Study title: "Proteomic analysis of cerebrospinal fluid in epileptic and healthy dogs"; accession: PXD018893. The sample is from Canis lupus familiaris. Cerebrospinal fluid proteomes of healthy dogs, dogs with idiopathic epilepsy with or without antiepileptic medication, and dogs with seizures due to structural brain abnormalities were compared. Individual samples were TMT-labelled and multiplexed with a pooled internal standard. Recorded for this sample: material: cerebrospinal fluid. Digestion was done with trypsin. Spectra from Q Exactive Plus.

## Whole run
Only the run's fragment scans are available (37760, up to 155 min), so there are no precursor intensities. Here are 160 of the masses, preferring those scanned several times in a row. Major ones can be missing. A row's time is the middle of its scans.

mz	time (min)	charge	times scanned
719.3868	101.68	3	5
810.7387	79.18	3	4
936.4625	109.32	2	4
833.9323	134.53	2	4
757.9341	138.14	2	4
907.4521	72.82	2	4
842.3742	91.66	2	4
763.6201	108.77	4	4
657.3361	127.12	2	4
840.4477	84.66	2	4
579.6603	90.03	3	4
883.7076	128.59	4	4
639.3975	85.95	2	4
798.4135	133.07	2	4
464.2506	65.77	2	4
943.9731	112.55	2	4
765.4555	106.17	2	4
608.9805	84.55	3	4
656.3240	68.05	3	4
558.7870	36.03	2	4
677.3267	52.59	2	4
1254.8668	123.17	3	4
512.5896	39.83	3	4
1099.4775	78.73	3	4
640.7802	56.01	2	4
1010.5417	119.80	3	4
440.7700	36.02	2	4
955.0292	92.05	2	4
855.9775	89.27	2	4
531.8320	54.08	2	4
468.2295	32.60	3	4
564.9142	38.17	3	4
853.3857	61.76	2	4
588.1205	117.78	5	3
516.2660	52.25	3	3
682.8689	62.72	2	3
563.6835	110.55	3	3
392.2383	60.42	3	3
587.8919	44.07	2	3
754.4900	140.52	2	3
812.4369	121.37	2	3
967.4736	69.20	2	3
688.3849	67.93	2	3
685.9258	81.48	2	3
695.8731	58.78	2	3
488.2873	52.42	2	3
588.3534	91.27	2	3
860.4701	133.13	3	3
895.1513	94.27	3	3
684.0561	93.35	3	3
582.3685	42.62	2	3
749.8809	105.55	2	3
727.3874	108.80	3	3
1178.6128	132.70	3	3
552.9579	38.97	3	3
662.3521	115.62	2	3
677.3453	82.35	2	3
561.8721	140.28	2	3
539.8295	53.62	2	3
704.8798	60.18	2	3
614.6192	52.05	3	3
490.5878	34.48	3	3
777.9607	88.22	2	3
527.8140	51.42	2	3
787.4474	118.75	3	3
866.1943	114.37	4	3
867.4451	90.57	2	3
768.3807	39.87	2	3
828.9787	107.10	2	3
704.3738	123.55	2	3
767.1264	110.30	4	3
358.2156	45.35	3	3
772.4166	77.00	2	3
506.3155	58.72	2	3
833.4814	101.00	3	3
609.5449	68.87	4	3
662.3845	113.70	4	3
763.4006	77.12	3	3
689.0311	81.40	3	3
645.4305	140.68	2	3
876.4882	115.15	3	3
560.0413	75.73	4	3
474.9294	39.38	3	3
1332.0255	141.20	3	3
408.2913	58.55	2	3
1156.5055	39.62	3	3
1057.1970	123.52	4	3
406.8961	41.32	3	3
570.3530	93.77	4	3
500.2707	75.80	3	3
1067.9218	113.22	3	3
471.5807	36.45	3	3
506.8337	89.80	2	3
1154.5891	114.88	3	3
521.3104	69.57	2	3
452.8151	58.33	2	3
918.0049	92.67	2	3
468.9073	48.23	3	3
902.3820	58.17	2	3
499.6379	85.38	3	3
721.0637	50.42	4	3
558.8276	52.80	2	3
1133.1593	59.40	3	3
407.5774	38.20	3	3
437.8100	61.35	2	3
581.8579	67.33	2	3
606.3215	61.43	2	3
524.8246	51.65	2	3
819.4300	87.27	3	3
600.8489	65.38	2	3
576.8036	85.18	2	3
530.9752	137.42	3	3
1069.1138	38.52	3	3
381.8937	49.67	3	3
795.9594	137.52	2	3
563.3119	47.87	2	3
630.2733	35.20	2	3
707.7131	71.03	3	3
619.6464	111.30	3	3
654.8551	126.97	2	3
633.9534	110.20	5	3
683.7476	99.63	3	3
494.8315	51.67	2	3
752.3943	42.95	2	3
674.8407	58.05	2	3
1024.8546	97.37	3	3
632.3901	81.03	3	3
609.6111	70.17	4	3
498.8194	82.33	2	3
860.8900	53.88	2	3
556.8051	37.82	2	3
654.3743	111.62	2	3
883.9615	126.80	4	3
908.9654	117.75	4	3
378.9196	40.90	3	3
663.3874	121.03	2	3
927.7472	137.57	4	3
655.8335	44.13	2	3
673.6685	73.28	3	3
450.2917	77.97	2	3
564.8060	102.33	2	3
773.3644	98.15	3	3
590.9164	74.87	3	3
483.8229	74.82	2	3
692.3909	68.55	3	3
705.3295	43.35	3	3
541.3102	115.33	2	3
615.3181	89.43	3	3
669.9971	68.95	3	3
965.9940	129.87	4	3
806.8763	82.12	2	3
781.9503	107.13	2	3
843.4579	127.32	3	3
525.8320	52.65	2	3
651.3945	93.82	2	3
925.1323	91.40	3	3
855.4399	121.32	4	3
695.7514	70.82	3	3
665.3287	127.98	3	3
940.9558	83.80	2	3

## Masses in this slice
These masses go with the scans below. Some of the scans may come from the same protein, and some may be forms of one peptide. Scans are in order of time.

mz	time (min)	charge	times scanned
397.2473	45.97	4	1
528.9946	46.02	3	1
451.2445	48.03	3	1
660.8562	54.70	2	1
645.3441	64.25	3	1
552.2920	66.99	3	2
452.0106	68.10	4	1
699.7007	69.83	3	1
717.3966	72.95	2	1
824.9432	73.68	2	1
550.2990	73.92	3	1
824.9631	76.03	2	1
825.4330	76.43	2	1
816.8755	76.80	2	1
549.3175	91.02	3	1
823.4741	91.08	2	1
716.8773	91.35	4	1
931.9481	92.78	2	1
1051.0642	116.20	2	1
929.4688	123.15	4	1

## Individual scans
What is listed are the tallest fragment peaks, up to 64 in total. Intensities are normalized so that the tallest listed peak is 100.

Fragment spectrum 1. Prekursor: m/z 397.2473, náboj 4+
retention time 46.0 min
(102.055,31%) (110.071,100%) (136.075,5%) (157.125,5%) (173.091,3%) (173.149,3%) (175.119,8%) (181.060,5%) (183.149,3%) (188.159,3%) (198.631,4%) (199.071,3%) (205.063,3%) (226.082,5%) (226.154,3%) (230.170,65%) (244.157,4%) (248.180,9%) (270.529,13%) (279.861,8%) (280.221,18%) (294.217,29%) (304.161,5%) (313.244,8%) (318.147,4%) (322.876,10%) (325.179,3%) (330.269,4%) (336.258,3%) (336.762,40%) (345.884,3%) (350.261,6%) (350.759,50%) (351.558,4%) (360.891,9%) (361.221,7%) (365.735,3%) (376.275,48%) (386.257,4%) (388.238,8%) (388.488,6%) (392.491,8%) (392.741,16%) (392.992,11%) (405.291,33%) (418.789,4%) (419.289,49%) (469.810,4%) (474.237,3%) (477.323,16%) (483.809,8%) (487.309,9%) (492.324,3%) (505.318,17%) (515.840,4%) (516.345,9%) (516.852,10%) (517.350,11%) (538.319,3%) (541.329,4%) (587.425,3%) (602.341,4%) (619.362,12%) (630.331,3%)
Interpretation: (tmt)-K(tmt)IHENEK(tmt) isolated at M+1
Chance of being right: 0.98
Not ruled out: n/a
Source protein: SPARC (SPARC, A0A8I3MWF4)
Peaks accounted for: Imm-E = 102.055, Imm-H = 110.071, cleaved tag = 230.170, y2-H2O 2+ = 244.157, b3 3+ = 279.861, b1 2+ = 294.217, b4 3+ = 322.876, b2 2+ = 350.759, b5 3+ = 360.891, y1 = 376.275, precursor-H2O 4+ = 392.491, precursor-NH3 4+ = 392.741, precursor-NH3 4+ M+1 = 392.992, b3 2+ = 419.289, b4 2+ = 483.809, y2-H2O = 487.309, y2 = 505.318, b1 = 587.425, y3 = 619.362

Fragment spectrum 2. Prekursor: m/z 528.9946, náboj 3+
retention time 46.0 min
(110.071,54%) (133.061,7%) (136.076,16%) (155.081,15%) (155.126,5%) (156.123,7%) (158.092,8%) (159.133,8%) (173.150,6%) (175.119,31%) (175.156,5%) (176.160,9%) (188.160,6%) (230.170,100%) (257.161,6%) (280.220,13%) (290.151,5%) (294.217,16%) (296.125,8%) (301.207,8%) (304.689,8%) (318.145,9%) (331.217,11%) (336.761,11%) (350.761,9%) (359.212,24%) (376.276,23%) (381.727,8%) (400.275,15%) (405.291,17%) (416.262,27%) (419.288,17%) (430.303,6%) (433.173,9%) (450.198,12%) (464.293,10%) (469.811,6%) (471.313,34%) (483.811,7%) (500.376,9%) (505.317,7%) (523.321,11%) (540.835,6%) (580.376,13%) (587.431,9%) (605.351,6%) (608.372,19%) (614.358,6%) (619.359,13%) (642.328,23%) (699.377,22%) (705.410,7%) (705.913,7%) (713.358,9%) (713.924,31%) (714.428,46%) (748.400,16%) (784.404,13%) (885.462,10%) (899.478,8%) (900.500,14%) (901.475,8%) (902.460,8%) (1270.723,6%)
Interpretation: (tmt)-K(tmt)IHENEK(tmt)
Chance of being right: 0.99
Not ruled out: n/a
Source protein: SPARC (SPARC, A0A8I3MWF4)
Peaks accounted for: Imm-H = 110.071, cleaved tag = 230.170, b1 2+ = 294.217, b2 2+ = 350.761, y1 = 376.276, b3 2+ = 419.288, b4 2+ = 483.811, y2 = 505.317, precursor-NH3 3+ = 523.321, b5 2+ = 540.835, b1 = 587.431, b6 2+ = 605.351, y3 = 619.359, y4 = 748.400, y5 = 885.462
Another precursor seems to contribute: (tmt)-EPADAAVR, 2+, precursor 529.30. Ions: y1 = 175.119, y4 = 416.262, b4 = 642.328, y7 = 699.377, b6 = 784.404

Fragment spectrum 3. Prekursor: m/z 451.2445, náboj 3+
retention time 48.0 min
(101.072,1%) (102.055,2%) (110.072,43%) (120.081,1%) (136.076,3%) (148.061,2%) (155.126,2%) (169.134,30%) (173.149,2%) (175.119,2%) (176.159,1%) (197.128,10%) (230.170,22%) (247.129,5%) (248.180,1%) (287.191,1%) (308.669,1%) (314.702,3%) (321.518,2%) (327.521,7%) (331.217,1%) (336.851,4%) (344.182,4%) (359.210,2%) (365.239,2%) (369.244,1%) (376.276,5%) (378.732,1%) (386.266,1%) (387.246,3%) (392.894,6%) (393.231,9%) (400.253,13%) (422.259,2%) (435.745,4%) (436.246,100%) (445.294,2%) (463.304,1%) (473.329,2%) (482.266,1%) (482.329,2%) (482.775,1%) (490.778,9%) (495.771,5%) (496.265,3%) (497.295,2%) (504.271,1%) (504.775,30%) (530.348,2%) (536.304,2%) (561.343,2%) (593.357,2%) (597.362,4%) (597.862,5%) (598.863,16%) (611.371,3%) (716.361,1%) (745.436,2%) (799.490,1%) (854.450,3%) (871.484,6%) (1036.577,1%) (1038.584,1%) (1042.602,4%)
Interpretation: (tmt)-RLEAGDHPVE
Chance of being right: 0.99
Not ruled out: n/a
Source protein: SPARC (SPARC, A0A8I3MWF4)
Peaks accounted for: Imm-E = 102.055, Imm-H = 110.072, y1 = 148.061, internal-PV-CO = 169.134, internal-PV = 197.128, cleaved tag = 230.170, y2 = 247.129, b3 2+ = 314.702, y3 = 344.182, b5 2+ = 378.732, b6 2+ = 436.246, b2-NH3 = 482.329, b7-H2O 2+ = 495.771, b7-NH3 2+ = 496.265, b7 2+ = 504.775, b3-NH3 = 611.371, b6-NH3 = 854.450, b6 = 871.484

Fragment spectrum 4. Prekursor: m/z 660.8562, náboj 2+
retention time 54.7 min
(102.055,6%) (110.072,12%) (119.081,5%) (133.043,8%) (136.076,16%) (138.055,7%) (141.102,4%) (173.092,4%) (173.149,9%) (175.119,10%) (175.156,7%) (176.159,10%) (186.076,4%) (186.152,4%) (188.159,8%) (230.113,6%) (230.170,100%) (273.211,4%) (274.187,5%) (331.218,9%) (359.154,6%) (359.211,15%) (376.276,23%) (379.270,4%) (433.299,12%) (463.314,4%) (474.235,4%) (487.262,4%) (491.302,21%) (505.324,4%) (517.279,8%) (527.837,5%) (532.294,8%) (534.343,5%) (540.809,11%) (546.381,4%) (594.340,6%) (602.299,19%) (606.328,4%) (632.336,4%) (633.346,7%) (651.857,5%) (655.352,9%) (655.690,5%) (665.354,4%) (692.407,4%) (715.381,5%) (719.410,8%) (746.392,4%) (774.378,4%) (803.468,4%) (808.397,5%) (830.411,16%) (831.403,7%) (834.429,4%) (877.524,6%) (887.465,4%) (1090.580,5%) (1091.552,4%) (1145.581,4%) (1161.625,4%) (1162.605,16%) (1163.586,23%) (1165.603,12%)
Interpretation: (tmt)-EQDIDK(tmt)D
Chance of being right: 0.99
Not ruled out: n/a
Source protein: SPARC (SPARC, A0A8I3MWF4)
Peaks accounted for: Imm-E = 102.055, cleaved tag = 230.170, a1 = 331.218, b1 = 359.211, b2 = 487.262, y2 = 491.302, b6 2+ = 594.340, b3 = 602.299, y3 = 606.328, precursor-H2O 2+ = 651.857, b4 = 715.381, y4 = 719.410, b5 = 830.411, y5 = 834.429

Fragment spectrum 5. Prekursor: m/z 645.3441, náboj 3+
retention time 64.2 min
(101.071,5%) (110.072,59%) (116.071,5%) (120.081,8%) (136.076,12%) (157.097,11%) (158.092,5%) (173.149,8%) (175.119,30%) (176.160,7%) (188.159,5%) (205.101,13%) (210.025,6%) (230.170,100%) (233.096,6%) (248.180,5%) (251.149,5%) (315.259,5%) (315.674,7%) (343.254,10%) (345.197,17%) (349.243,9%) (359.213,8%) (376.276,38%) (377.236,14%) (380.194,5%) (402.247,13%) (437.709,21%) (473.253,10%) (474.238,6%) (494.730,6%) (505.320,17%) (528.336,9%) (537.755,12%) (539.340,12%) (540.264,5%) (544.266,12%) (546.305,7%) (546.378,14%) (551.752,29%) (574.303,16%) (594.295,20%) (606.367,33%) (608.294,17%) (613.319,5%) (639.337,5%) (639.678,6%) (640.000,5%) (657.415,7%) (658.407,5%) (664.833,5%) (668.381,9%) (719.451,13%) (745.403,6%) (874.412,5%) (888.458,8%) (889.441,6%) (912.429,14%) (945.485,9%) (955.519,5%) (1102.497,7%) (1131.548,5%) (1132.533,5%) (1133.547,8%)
Interpretation: (tmt)-ERDEDNNLLTEK(tmt)
Chance of being right: 0.99
Not ruled out: n/a
Source protein: SPARC (SPARC, A0A8I3MWF4)
Peaks accounted for: cleaved tag = 230.170, b3 2+ = 315.674, b1 = 359.213, y1 = 376.276, b4 2+ = 380.194, b5 2+ = 437.709, b6 2+ = 494.730, y2 = 505.320, b7 2+ = 551.752, y3 = 606.367, b8 2+ = 608.294, b3-NH3 = 613.319, precursor-H2O 3+ = 639.337, b9 2+ = 664.833, y4 = 719.451, b5 = 874.412, b7 = 1102.497

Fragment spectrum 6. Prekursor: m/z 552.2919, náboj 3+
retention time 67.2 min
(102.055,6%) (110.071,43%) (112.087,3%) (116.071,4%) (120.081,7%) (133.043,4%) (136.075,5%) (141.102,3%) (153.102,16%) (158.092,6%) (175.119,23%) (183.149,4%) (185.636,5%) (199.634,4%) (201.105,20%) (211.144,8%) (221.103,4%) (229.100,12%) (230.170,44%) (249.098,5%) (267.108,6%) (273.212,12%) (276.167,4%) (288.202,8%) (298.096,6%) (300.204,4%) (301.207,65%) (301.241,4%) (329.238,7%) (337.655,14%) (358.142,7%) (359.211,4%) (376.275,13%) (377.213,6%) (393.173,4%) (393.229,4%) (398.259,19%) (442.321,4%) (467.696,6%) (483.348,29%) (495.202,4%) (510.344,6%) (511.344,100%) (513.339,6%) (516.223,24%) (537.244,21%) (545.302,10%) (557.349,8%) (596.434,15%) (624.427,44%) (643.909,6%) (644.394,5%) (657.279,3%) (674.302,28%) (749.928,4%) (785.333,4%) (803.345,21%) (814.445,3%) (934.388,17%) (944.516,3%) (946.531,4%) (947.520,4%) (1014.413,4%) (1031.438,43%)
Interpretation: (tmt)-APLIPMEHC(cam)TTR
Chance of being right: 0.99
Not ruled out: n/a
Source protein: SPARC (SPARC, A0A8I3MWF4)
Peaks accounted for: Imm-E = 102.055, Imm-H = 110.071, Imm-R-NH3 = 112.087, Imm-C(cam) = 133.043, y1-NH3 = 158.092, y1 = 175.119, internal-PL-CO = 183.149, internal-PM-CO = 201.105, internal-PL = 211.144, internal-PM = 229.100, cleaved tag = 230.170, internal-EH-H2O = 249.098, internal-EH = 267.108, a1 = 273.212, y2 = 276.167, internal-HC(cam) = 298.096, b1 = 301.207, y5 2+ = 337.655, internal-PME = 358.142, y3 = 377.213, y6-H2O 2+ = 393.173, b2 = 398.259, y7 2+ = 467.696, a3 = 483.348, internal-PMEH = 495.202, b3 = 511.344, y8 2+ = 516.223, y4 = 537.244, a4 = 596.434, b4 = 624.427, y5-NH3 = 657.279, y5 = 674.302, y6-H2O = 785.333, y6 = 803.345, y7 = 934.388, y8-NH3 = 1014.413, y8 = 1031.438

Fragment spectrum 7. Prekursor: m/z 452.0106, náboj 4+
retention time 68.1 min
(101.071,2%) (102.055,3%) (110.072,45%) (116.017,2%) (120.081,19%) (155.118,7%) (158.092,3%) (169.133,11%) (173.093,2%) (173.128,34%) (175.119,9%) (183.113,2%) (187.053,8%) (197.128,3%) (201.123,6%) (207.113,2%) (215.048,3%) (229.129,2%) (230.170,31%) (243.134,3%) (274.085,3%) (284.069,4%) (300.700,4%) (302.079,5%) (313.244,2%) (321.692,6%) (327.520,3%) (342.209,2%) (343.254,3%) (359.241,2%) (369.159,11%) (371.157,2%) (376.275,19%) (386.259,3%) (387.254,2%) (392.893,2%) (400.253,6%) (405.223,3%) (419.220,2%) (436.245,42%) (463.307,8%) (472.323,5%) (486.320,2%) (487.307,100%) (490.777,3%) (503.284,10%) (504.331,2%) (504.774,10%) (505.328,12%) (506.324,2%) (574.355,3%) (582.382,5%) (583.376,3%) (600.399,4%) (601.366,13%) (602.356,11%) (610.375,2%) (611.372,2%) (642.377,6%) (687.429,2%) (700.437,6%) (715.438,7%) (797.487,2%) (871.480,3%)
Against scan 3, the neutral mass is about 453.30 Da heavier. Recurring here: scan 3's b6, b6 2+ and b7 2+. Shifted by that mass: that scan's y1 to 601.366 (y5 here), y2 to 700.437 (y6 here), y3 to 797.487 (y7 here).
Interpretation: (tmt)-RLEAGDHPVELLAR
Chance of being right: 0.98
Not ruled out: n/a
Source protein: SPARC (SPARC, A0A8I3MWF4)
Peaks accounted for: Imm-E = 102.055, Imm-H = 110.072, y1-NH3 = 158.092, y1 = 175.119, y2-NH3 = 229.129, cleaved tag = 230.170, y3 = 359.241, b6 2+ = 436.245, y4 = 472.323, b7 2+ = 504.774, a3 = 600.399, y5 = 601.366, b3-NH3 = 611.372, y6 = 700.437, y7 = 797.487, b6 = 871.480

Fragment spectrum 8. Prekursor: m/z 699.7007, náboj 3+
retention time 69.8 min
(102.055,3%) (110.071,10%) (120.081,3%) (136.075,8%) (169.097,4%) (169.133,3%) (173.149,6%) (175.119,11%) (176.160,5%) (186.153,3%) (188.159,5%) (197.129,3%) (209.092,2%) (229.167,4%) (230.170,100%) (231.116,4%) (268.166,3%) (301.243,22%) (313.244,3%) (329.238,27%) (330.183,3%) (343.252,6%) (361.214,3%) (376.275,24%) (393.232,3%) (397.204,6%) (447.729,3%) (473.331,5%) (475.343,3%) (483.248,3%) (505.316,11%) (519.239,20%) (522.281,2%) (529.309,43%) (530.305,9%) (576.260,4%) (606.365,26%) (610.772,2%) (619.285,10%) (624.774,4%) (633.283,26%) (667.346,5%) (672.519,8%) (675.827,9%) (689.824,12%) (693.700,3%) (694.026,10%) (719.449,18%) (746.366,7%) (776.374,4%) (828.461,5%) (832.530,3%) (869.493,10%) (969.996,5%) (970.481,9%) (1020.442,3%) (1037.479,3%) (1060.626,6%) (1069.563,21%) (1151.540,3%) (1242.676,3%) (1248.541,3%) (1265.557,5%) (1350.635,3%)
Against scan 5, this peptide measures about 163.07 Da heavier. Shared peaks include that scan's y1, y2, y3 and y4. Shifted by that mass, divided by the ion's charge: scan 5's b3 2+ to 397.204 (b4 2+ here), b5 to 1037.479 (b6 here), b5 2+ to 519.239 (b6 2+ here), b6 2+ to 576.260 (b7 2+ here), b7 to 1265.557 (b8 here).
Interpretation: (tmt)-YERDEDNNLLTEK(tmt)
Chance of being right: 0.99
Not ruled out: n/a
Source protein: SPARC (SPARC, A0A8I3MWF4)
Peaks accounted for: Imm-E = 102.055, Imm-Y = 136.075, cleaved tag = 230.170, y1 = 376.275, b1 = 393.232, b4 2+ = 397.204, y2 = 505.316, b6 2+ = 519.239, b7 2+ = 576.260, y3 = 606.365, b8-NH3 2+ = 624.774, b8 2+ = 633.283, b9 2+ = 689.824, precursor-H2O 3+ = 693.700, precursor-NH3 3+ = 694.026, y4 = 719.449, b10 2+ = 746.366, b4-NH3 = 776.374, y5 = 832.530, b6-NH3 = 1020.442, b6 = 1037.479, y7 = 1060.626, b8-NH3 = 1248.541, b8 = 1265.557

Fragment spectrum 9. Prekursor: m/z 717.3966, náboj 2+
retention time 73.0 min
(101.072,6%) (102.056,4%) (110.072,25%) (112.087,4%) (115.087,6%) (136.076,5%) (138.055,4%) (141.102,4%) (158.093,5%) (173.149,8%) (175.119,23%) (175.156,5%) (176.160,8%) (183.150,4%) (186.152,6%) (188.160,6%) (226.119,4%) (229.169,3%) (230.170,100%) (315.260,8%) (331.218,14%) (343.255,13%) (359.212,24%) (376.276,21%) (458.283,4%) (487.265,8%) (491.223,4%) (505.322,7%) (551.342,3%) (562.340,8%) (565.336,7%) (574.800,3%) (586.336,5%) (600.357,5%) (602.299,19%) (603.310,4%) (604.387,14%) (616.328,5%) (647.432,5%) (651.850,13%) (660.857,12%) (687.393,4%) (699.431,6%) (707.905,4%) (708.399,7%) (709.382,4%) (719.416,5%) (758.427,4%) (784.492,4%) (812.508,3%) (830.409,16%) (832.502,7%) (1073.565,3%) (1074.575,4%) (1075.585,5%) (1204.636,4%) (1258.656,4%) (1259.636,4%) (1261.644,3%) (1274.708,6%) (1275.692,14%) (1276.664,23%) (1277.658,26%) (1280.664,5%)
Compared with scan 4, the neutral mass is about 113.08 Da heavier. The peaks in common include scan 4's b1, b3 and b5. Moved by the same mass: that scan's y2 to 604.387 (y3 here), y3 to 719.416 (y4 here), y4 to 832.502 (y5 here).
Interpretation: (tmt)-EQDIDK(tmt)DL
Chance of being right: 0.99
Not ruled out: n/a
Source protein: SPARC (SPARC, A0A8I3MWF4)
Peaks accounted for: Imm-Q = 101.072, Imm-E = 102.056, cleaved tag = 230.170, a1 = 331.218, b1 = 359.212, b3 = 602.299, y3 = 604.387, b7 2+ = 651.850, precursor-H2O 2+ = 708.399, y4 = 719.416, b5 = 830.409, y5 = 832.502, y7 = 1075.585

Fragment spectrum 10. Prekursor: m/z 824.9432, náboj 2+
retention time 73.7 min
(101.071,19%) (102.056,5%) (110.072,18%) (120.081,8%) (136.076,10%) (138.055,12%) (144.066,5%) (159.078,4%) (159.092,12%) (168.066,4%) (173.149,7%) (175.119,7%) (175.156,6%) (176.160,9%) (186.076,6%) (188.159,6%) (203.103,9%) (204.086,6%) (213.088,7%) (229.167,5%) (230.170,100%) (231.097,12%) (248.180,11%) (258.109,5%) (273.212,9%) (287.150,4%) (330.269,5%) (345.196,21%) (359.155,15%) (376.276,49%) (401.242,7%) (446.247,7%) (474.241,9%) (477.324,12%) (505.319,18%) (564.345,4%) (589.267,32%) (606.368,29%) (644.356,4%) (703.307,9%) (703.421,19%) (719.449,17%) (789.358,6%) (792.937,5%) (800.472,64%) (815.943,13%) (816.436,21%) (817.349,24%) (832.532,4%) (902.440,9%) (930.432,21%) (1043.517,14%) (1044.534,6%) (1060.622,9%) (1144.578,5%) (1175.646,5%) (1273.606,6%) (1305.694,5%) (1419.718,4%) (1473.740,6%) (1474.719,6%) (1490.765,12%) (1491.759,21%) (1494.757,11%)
Compared with scan 5, the neutral mass is about 285.14 Da lighter. The peaks in common include scan 5's y1, y2, y3 and y4. Moved by the same mass: that scan's b5 to 589.267 (b3 here), b7 to 817.349 (b5 here).
Interpretation: (tmt)-DEDNNLLTEK(tmt)
Chance of being right: 0.99
Not ruled out: n/a
Source protein: SPARC (SPARC, A0A8I3MWF4)
Peaks accounted for: Imm-E = 102.056, cleaved tag = 230.170, b1 = 345.196, y1 = 376.276, a2 = 446.247, b2 = 474.241, y2 = 505.319, b3 = 589.267, y3 = 606.368, b4 = 703.307, y4 = 719.449, a5 = 789.358, precursor-H2O 2+ = 815.943, precursor-NH3 2+ = 816.436, b5 = 817.349, y5 = 832.532, a6 = 902.440, b6 = 930.432, b7 = 1043.517, y7 = 1060.622, b8 = 1144.578, y8 = 1175.646, b9 = 1273.606

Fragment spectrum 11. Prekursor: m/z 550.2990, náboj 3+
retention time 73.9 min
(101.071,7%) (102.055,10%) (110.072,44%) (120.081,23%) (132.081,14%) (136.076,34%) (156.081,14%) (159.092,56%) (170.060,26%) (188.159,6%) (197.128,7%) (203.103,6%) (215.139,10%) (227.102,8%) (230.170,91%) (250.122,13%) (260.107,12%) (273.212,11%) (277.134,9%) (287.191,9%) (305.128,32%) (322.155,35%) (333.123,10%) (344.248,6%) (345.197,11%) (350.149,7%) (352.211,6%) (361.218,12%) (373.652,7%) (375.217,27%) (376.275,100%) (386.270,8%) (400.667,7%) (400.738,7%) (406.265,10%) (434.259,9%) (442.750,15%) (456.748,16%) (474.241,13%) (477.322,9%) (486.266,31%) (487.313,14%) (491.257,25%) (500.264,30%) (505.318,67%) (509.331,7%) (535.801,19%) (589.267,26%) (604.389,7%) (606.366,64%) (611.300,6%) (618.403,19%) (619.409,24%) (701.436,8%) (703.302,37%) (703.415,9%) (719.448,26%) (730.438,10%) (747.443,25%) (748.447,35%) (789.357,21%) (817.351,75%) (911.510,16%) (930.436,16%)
The same neutral mass as scan 10, at another charge and at about the same time. The peaks in common include scan 10's b2, b3, b5, b6, y1, y2, y3 and y4.
Interpretation: (tmt)-DEDNNLLTEK(tmt)
Chance of being right: 0.99
Not ruled out: n/a
Source protein: SPARC (SPARC, A0A8I3MWF4)
Peaks accounted for: Imm-E = 102.055, cleaved tag = 230.170, b1 = 345.197, y1 = 376.275, b2 = 474.241, y2-H2O = 487.313, y2 = 505.318, b3 = 589.267, y3 = 606.366, y4-H2O = 701.436, y4 = 719.448, a5 = 789.357, b5 = 817.351, b6 = 930.436

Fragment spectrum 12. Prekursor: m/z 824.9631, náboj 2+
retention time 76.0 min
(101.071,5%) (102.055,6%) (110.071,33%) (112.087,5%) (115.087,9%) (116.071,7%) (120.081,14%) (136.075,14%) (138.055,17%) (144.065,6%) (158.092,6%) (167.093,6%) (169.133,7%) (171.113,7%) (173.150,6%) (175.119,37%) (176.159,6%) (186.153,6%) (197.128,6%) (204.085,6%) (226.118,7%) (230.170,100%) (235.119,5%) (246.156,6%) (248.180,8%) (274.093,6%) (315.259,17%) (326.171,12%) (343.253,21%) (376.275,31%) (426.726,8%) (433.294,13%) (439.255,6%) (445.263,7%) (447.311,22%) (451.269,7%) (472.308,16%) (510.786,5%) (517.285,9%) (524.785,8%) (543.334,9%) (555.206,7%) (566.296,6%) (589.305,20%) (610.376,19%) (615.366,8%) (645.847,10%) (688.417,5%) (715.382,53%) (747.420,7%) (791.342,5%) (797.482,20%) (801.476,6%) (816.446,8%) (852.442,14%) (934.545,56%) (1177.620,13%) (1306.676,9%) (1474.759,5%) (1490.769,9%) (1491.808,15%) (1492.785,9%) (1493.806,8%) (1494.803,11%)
Relative to scan 7, this peptide measures about 156.10 Da lighter. The peaks in common include scan 7's y1 and y7. Shifted by that mass, divided by the ion's charge: scan 7's b6 to 715.382 (b5 here), b7 2+ to 426.726 (b6 2+ here).
Interpretation: (tmt)-LEAGDHPVELLAR
Chance of being right: 0.99
Not ruled out: n/a
Source protein: SPARC (SPARC, A0A8I3MWF4)
Peaks accounted for: Imm-E = 102.055, Imm-H = 110.071, Imm-R-NH3 = 112.087, y1-NH3 = 158.092, internal-PV-CO = 169.133, y1 = 175.119, internal-PV = 197.128, cleaved tag = 230.170, internal-HP = 235.119, y2 = 246.156, a1 = 315.259, internal-PVE = 326.171, b1 = 343.253, b6 2+ = 426.726, internal-PVEL = 439.255, b8 2+ = 524.785, b3 = 543.334, b9 2+ = 589.305, b10 2+ = 645.847, b5 = 715.382, y7 = 797.482, precursor-NH3 2+ = 816.446, b6 = 852.442, y8 = 934.545, y12 = 1306.676

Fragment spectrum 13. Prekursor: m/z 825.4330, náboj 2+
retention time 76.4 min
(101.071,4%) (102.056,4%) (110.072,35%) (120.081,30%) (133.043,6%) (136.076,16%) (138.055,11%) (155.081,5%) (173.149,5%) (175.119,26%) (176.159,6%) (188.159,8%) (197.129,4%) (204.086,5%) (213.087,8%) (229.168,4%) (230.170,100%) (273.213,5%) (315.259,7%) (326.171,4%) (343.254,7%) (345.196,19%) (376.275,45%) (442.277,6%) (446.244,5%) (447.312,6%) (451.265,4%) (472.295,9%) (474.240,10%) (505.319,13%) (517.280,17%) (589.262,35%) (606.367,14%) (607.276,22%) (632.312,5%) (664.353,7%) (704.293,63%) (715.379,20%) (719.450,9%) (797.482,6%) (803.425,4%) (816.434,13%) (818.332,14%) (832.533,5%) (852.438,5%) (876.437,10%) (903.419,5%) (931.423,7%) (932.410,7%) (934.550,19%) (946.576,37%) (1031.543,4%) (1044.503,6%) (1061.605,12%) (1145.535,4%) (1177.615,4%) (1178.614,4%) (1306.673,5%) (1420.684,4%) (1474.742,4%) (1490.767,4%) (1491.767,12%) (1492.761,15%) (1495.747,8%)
Compared with scan 11, this peptide measures about 0.98 Da heavier. The peaks in common include that scan's b1, b2, b3, y1, y2, y3 and y4. Shifted by that mass: scan 11's b5 to 818.332, b6 to 931.423.
Interpretation: (tmt)-DEDN(deam)NLLTEK(tmt)
Chance of being right: 0.99
Not ruled out: n/a
Source protein: SPARC (SPARC, A0A8I3MWF4)
Peaks accounted for: Imm-E = 102.056, cleaved tag = 230.170, b1 = 345.196, y1 = 376.275, a2 = 446.244, b2 = 474.240, y2 = 505.319, b3 = 589.262, y3 = 606.367, b4 = 704.293, y4 = 719.450, precursor-H2O 2+ = 816.434, b5 = 818.332, y5 = 832.533, a6 = 903.419, b6 = 931.423, y6 = 946.576, b7 = 1044.503, y7 = 1061.605

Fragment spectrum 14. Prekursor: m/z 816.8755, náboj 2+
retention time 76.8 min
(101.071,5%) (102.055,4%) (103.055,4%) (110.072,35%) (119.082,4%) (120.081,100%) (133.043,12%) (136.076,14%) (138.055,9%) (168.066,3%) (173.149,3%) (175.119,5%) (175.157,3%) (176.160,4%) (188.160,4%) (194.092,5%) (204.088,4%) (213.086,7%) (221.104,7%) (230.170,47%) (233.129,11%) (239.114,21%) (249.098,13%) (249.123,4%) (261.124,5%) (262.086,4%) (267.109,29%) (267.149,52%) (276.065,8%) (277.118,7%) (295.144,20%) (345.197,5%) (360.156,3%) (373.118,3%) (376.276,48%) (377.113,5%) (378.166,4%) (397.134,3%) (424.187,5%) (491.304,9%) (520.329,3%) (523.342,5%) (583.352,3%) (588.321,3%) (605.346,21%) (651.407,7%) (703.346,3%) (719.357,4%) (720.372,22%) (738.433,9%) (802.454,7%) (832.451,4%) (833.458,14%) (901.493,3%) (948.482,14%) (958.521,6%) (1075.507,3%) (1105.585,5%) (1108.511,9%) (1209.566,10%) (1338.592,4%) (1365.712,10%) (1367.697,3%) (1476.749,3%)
Interpretation: FFETC(cam)DLDNDK(tmt)
Chance of being right: 0.99
Not ruled out: n/a
Source protein: SPARC (SPARC, A0A8I3MWF4)
Peaks accounted for: Imm-E = 102.055, Imm-F = 120.081, Imm-C(cam) = 133.043, cleaved tag = 230.170, internal-FE-CO = 249.123, internal-TC(cam) = 262.086, a2 = 267.149, internal-C(cam)D = 276.065, internal-FE = 277.118, b2 = 295.144, internal-FET-H2O = 360.156, y1 = 376.276, internal-TC(cam)D = 377.113, internal-FET = 378.166, b3 = 424.187, y2 = 491.304, y3-NH3 = 588.321, y3 = 605.346, y4-NH3 = 703.346, y4 = 720.372, y5 = 833.458, y6 = 948.482, y7 = 1108.511, y8 = 1209.566, y9 = 1338.592

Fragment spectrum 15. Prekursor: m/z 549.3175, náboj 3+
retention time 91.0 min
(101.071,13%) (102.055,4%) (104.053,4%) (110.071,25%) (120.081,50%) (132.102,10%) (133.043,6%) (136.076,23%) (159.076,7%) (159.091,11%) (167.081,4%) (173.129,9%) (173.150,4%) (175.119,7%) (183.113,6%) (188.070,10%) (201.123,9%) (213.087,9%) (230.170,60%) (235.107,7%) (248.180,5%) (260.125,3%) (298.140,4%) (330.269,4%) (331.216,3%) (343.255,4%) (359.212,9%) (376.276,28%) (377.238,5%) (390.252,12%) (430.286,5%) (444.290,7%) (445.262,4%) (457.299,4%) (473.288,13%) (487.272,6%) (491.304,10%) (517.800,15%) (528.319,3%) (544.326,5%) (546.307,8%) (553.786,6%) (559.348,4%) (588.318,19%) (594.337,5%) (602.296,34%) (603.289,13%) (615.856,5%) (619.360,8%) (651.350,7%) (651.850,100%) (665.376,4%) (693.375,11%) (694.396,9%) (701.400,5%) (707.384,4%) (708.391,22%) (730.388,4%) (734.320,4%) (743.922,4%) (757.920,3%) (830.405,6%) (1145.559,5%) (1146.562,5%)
Against scan 9, the neutral mass is about 212.15 Da heavier. Shared peaks include scan 9's b1, b3, b5 and b7 2+.
Interpretation: (tmt)-EQDIDK(tmt)DLVI
Chance of being right: 0.99
Not ruled out: n/a
Source protein: SPARC (SPARC, A0A8I3MWF4)
Peaks accounted for: Imm-Q = 101.071, Imm-E = 102.055, y1 = 132.102, cleaved tag = 230.170, a1 = 331.216, b1 = 359.212, b2 = 487.272, internal-DK(tmt)D = 588.318, b6 2+ = 594.337, b3 = 602.296, b7 2+ = 651.850, internal-DIDK(tmt) = 701.400, b8 2+ = 708.391, b9 2+ = 757.920, b5 = 830.405

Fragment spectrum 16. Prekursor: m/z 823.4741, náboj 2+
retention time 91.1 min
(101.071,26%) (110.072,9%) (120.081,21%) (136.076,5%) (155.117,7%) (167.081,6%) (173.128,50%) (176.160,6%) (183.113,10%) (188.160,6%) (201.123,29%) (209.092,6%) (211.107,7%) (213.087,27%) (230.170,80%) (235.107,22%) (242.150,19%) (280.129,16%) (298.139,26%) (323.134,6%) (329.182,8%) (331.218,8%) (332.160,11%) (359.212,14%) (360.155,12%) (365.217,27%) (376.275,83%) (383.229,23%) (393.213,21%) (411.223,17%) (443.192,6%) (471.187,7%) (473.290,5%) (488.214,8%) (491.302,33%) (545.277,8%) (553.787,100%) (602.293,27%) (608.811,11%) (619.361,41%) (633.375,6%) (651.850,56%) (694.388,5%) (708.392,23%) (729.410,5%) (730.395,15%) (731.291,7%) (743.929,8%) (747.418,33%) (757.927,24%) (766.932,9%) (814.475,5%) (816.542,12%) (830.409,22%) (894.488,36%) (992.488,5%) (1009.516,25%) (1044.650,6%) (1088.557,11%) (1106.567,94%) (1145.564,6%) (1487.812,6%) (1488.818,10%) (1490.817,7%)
Same neutral mass as scan 15, at another charge and at about the same time. Shared peaks include that scan's b1, b3, b5, b7 2+, b8 2+ and b9 2+.
Interpretation: (tmt)-EQDIDK(tmt)DLVI
Chance of being right: 0.99
Not ruled out: n/a
Source protein: SPARC (SPARC, A0A8I3MWF4)
Peaks accounted for: Imm-Q = 101.071, cleaved tag = 230.170, a1 = 331.218, b1 = 359.212, b3 = 602.293, b7 2+ = 651.850, b8 2+ = 708.392, b9 2+ = 757.927, precursor-H2O 2+ = 814.475, y5 = 816.542, b5 = 830.409, y7 = 1044.650

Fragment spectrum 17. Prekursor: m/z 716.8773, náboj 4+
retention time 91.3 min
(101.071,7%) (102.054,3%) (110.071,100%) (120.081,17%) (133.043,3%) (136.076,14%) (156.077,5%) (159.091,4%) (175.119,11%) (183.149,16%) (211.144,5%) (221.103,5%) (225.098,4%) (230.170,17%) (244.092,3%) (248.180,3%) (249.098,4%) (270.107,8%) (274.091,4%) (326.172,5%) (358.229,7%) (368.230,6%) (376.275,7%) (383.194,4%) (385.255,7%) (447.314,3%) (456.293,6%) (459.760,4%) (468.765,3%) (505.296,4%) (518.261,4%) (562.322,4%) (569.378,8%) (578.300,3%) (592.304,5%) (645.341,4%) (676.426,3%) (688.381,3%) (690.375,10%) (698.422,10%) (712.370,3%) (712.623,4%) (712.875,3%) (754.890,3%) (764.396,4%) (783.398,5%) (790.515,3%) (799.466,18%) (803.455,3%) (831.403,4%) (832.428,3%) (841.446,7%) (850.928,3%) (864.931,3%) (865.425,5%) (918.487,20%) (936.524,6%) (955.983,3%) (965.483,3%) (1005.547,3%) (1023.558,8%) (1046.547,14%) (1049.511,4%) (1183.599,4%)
Interpretation: (tmt)-QFGQLDQHPIDGYLSHTELAPLR
Chance of being right: 0.99
Not ruled out: n/a
Source protein: SPARC (SPARC, A0A8I3MWF4)
Peaks accounted for: Imm-Q = 101.071, Imm-E = 102.054, Imm-H = 110.071, Imm-F = 120.081, Imm-Y = 136.076, y1 = 175.119, internal-PI-CO = 183.149, internal-PI = 211.144, internal-SH = 225.098, cleaved tag = 230.170, internal-DQ = 244.092, internal-PID = 326.172, b1 = 358.229, y3-NH3 = 368.230, internal-PIDG = 383.194, y3 = 385.255, y4 = 456.293, y8-H2O 2+ = 459.760, y8 2+ = 468.765, b2 = 505.296, b3 = 562.322, y5 = 569.378, b8 2+ = 592.304, b4 = 690.375, y6 = 698.422, precursor-H2O 4+ = 712.370, precursor-NH3 4+ = 712.623, precursor-NH3 4+ M+1 = 712.875, b11 2+ = 754.890, b12 2+ = 783.398, y7 = 799.466, b5 = 803.455, y15 2+ = 841.446, b13 2+ = 864.931, b13 2+ M+1 = 865.425, b6 = 918.487, y8 = 936.524, b15-H2O 2+ = 955.983, y9-H2O = 1005.547, y9 = 1023.558, b7 = 1046.547, b8 = 1183.599

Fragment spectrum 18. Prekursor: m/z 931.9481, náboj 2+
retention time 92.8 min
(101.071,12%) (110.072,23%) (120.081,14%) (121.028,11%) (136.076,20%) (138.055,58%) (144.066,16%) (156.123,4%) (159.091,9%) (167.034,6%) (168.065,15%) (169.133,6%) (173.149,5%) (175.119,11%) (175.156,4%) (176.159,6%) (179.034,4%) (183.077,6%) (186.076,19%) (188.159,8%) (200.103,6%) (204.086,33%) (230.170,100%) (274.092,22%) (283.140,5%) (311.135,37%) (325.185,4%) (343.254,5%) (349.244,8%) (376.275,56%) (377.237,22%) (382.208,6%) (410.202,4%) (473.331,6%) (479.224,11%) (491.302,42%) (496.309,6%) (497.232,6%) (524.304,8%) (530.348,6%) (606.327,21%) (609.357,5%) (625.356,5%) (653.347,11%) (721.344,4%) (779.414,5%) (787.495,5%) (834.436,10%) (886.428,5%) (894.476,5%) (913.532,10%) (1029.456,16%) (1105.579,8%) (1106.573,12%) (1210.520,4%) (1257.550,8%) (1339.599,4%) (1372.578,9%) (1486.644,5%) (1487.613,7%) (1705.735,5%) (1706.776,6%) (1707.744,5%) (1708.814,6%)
Interpretation: (tmt)-FFETC(cam)DLDN(deam)DK(tmt)
Chance of being right: 0.99
Not ruled out: n/a
Source protein: SPARC (SPARC, A0A8I3MWF4)
Peaks accounted for: Imm-F = 120.081, cleaved tag = 230.170, a1 = 349.244, y1 = 376.275, b1 = 377.237, y2 = 491.302, a2 = 496.309, b2 = 524.304, y3 = 606.327, a3 = 625.356, b3 = 653.347, y4 = 721.344, y5 = 834.436, b6 = 1029.456, b8 = 1257.550, y9 = 1339.599, b9 = 1372.578, y10 = 1486.644, b10 = 1487.613

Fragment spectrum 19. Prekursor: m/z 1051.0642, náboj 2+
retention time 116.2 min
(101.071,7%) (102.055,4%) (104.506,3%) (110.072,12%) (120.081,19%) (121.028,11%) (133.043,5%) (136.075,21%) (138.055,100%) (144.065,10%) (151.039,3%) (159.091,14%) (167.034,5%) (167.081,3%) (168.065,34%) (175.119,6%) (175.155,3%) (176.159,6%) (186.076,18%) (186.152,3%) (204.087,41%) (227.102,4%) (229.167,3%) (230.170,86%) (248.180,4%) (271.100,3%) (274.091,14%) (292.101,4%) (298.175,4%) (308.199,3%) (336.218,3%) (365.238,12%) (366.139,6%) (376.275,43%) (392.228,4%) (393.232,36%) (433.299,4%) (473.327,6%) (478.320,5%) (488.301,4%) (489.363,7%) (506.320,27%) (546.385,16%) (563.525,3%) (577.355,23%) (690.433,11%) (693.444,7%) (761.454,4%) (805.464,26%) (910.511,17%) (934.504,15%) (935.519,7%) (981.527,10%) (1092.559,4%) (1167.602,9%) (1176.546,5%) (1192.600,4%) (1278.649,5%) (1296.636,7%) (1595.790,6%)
Interpretation: (tmt)-YIALDEWAGC(cam)FGIK(tmt)
Chance of being right: 0.99
Not ruled out: n/a
Source protein: SPARC (SPARC, A0A8I3MWF4)
Peaks accounted for: Imm-E = 102.055, Imm-F = 120.081, Imm-C(cam) = 133.043, Imm-Y = 136.075, Imm-W = 159.091, cleaved tag = 230.170, a1 = 365.238, y1 = 376.275, b1 = 393.232, a2 = 478.320, b2-H2O = 488.301, y2 = 489.363, b2 = 506.320, y3 = 546.385, b3 = 577.355, b4 = 690.433, y4 = 693.444, b5 = 805.464, y6 = 910.511, b6 = 934.504, y7 = 981.527, y8 = 1167.602, y9-H2O = 1278.649, y9 = 1296.636, y12 = 1595.790

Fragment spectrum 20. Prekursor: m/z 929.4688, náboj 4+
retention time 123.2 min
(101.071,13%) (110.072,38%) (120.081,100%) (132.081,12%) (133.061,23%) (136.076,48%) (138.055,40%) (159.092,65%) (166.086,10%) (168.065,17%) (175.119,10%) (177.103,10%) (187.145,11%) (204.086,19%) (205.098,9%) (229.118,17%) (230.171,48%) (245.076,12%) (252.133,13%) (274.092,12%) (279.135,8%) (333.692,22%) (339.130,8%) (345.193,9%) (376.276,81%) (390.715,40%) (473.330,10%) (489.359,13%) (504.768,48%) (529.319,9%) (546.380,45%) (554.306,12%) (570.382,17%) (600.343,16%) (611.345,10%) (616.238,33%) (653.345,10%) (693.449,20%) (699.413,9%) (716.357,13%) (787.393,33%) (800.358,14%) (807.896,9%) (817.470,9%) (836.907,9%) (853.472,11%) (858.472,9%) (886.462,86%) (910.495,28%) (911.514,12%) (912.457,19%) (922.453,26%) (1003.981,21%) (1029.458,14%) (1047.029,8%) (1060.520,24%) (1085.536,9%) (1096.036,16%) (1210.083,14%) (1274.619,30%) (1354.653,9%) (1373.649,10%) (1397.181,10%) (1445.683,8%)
Against scan 19, the neutral mass is about 1613.73 Da heavier. Recurring here: scan 19's y1, y2, y3, y4 and y6.
Interpretation: (tmt)-FFETC(cam)DLDNDK(tmt)YIALDEWAGC(cam)FGIK(tmt)
Chance of being right: 0.99
Not ruled out: n/a
Source protein: SPARC (SPARC, A0A8I3MWF4)
Peaks accounted for: Imm-F = 120.081, Imm-Y = 136.076, Imm-W = 159.092, internal-FG-CO = 177.103, internal-FG = 205.098, internal-DL = 229.118, cleaved tag = 230.171, internal-DE = 245.076, y1 = 376.276, y2 = 489.359, y3 = 546.380, b3 = 653.345, y4 = 693.449, y5 = 853.472, y6 = 910.495, b11 2+ = 922.453, b12 2+ = 1003.981, b6 = 1029.458, b13 2+ = 1060.520, b14 2+ = 1096.036, b16 2+ = 1210.083, b17 2+ = 1274.619

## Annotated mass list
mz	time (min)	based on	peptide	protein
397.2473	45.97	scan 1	(tmt)-K(tmt)IHENEK(tmt) isolated at M+1	SPARC
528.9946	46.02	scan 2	(tmt)-K(tmt)IHENEK(tmt)	SPARC
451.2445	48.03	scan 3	(tmt)-RLEAGDHPVE	SPARC
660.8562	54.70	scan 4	(tmt)-EQDIDK(tmt)D	SPARC
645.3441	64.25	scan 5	(tmt)-ERDEDNNLLTEK(tmt)	SPARC
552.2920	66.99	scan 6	(tmt)-APLIPMEHC(cam)TTR	SPARC
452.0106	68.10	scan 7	(tmt)-RLEAGDHPVELLAR	SPARC
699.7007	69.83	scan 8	(tmt)-YERDEDNNLLTEK(tmt)	SPARC
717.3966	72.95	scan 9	(tmt)-EQDIDK(tmt)DL	SPARC
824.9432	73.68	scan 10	(tmt)-DEDNNLLTEK(tmt)	SPARC
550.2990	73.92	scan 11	(tmt)-DEDNNLLTEK(tmt)	SPARC
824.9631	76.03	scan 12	(tmt)-LEAGDHPVELLAR	SPARC
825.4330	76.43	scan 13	(tmt)-DEDN(deam)NLLTEK(tmt)	SPARC
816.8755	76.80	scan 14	FFETC(cam)DLDNDK(tmt)	SPARC
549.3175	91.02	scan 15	(tmt)-EQDIDK(tmt)DLVI	SPARC
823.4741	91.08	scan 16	(tmt)-EQDIDK(tmt)DLVI	SPARC
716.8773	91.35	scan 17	(tmt)-QFGQLDQHPIDGYLSHTELAPLR	SPARC
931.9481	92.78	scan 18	(tmt)-FFETC(cam)DLDN(deam)DK(tmt)	SPARC
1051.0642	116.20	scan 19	(tmt)-YIALDEWAGC(cam)FGIK(tmt)	SPARC
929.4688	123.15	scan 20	(tmt)-FFETC(cam)DLDNDK(tmt)YIALDEWAGC(cam)FGIK(tmt)	SPARC

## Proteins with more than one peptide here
- Scans 1, 2, 3, 4, 5, 6, 7, 8, 9, 10, 11, 12, 13, 14, 15, 16, 17, 18, 19 and 20: 15 peptides of SPARC (SPARC, A0A8I3MWF4). These scans cover residues 198-210, 217-237 and 253-322 of its 322 residues.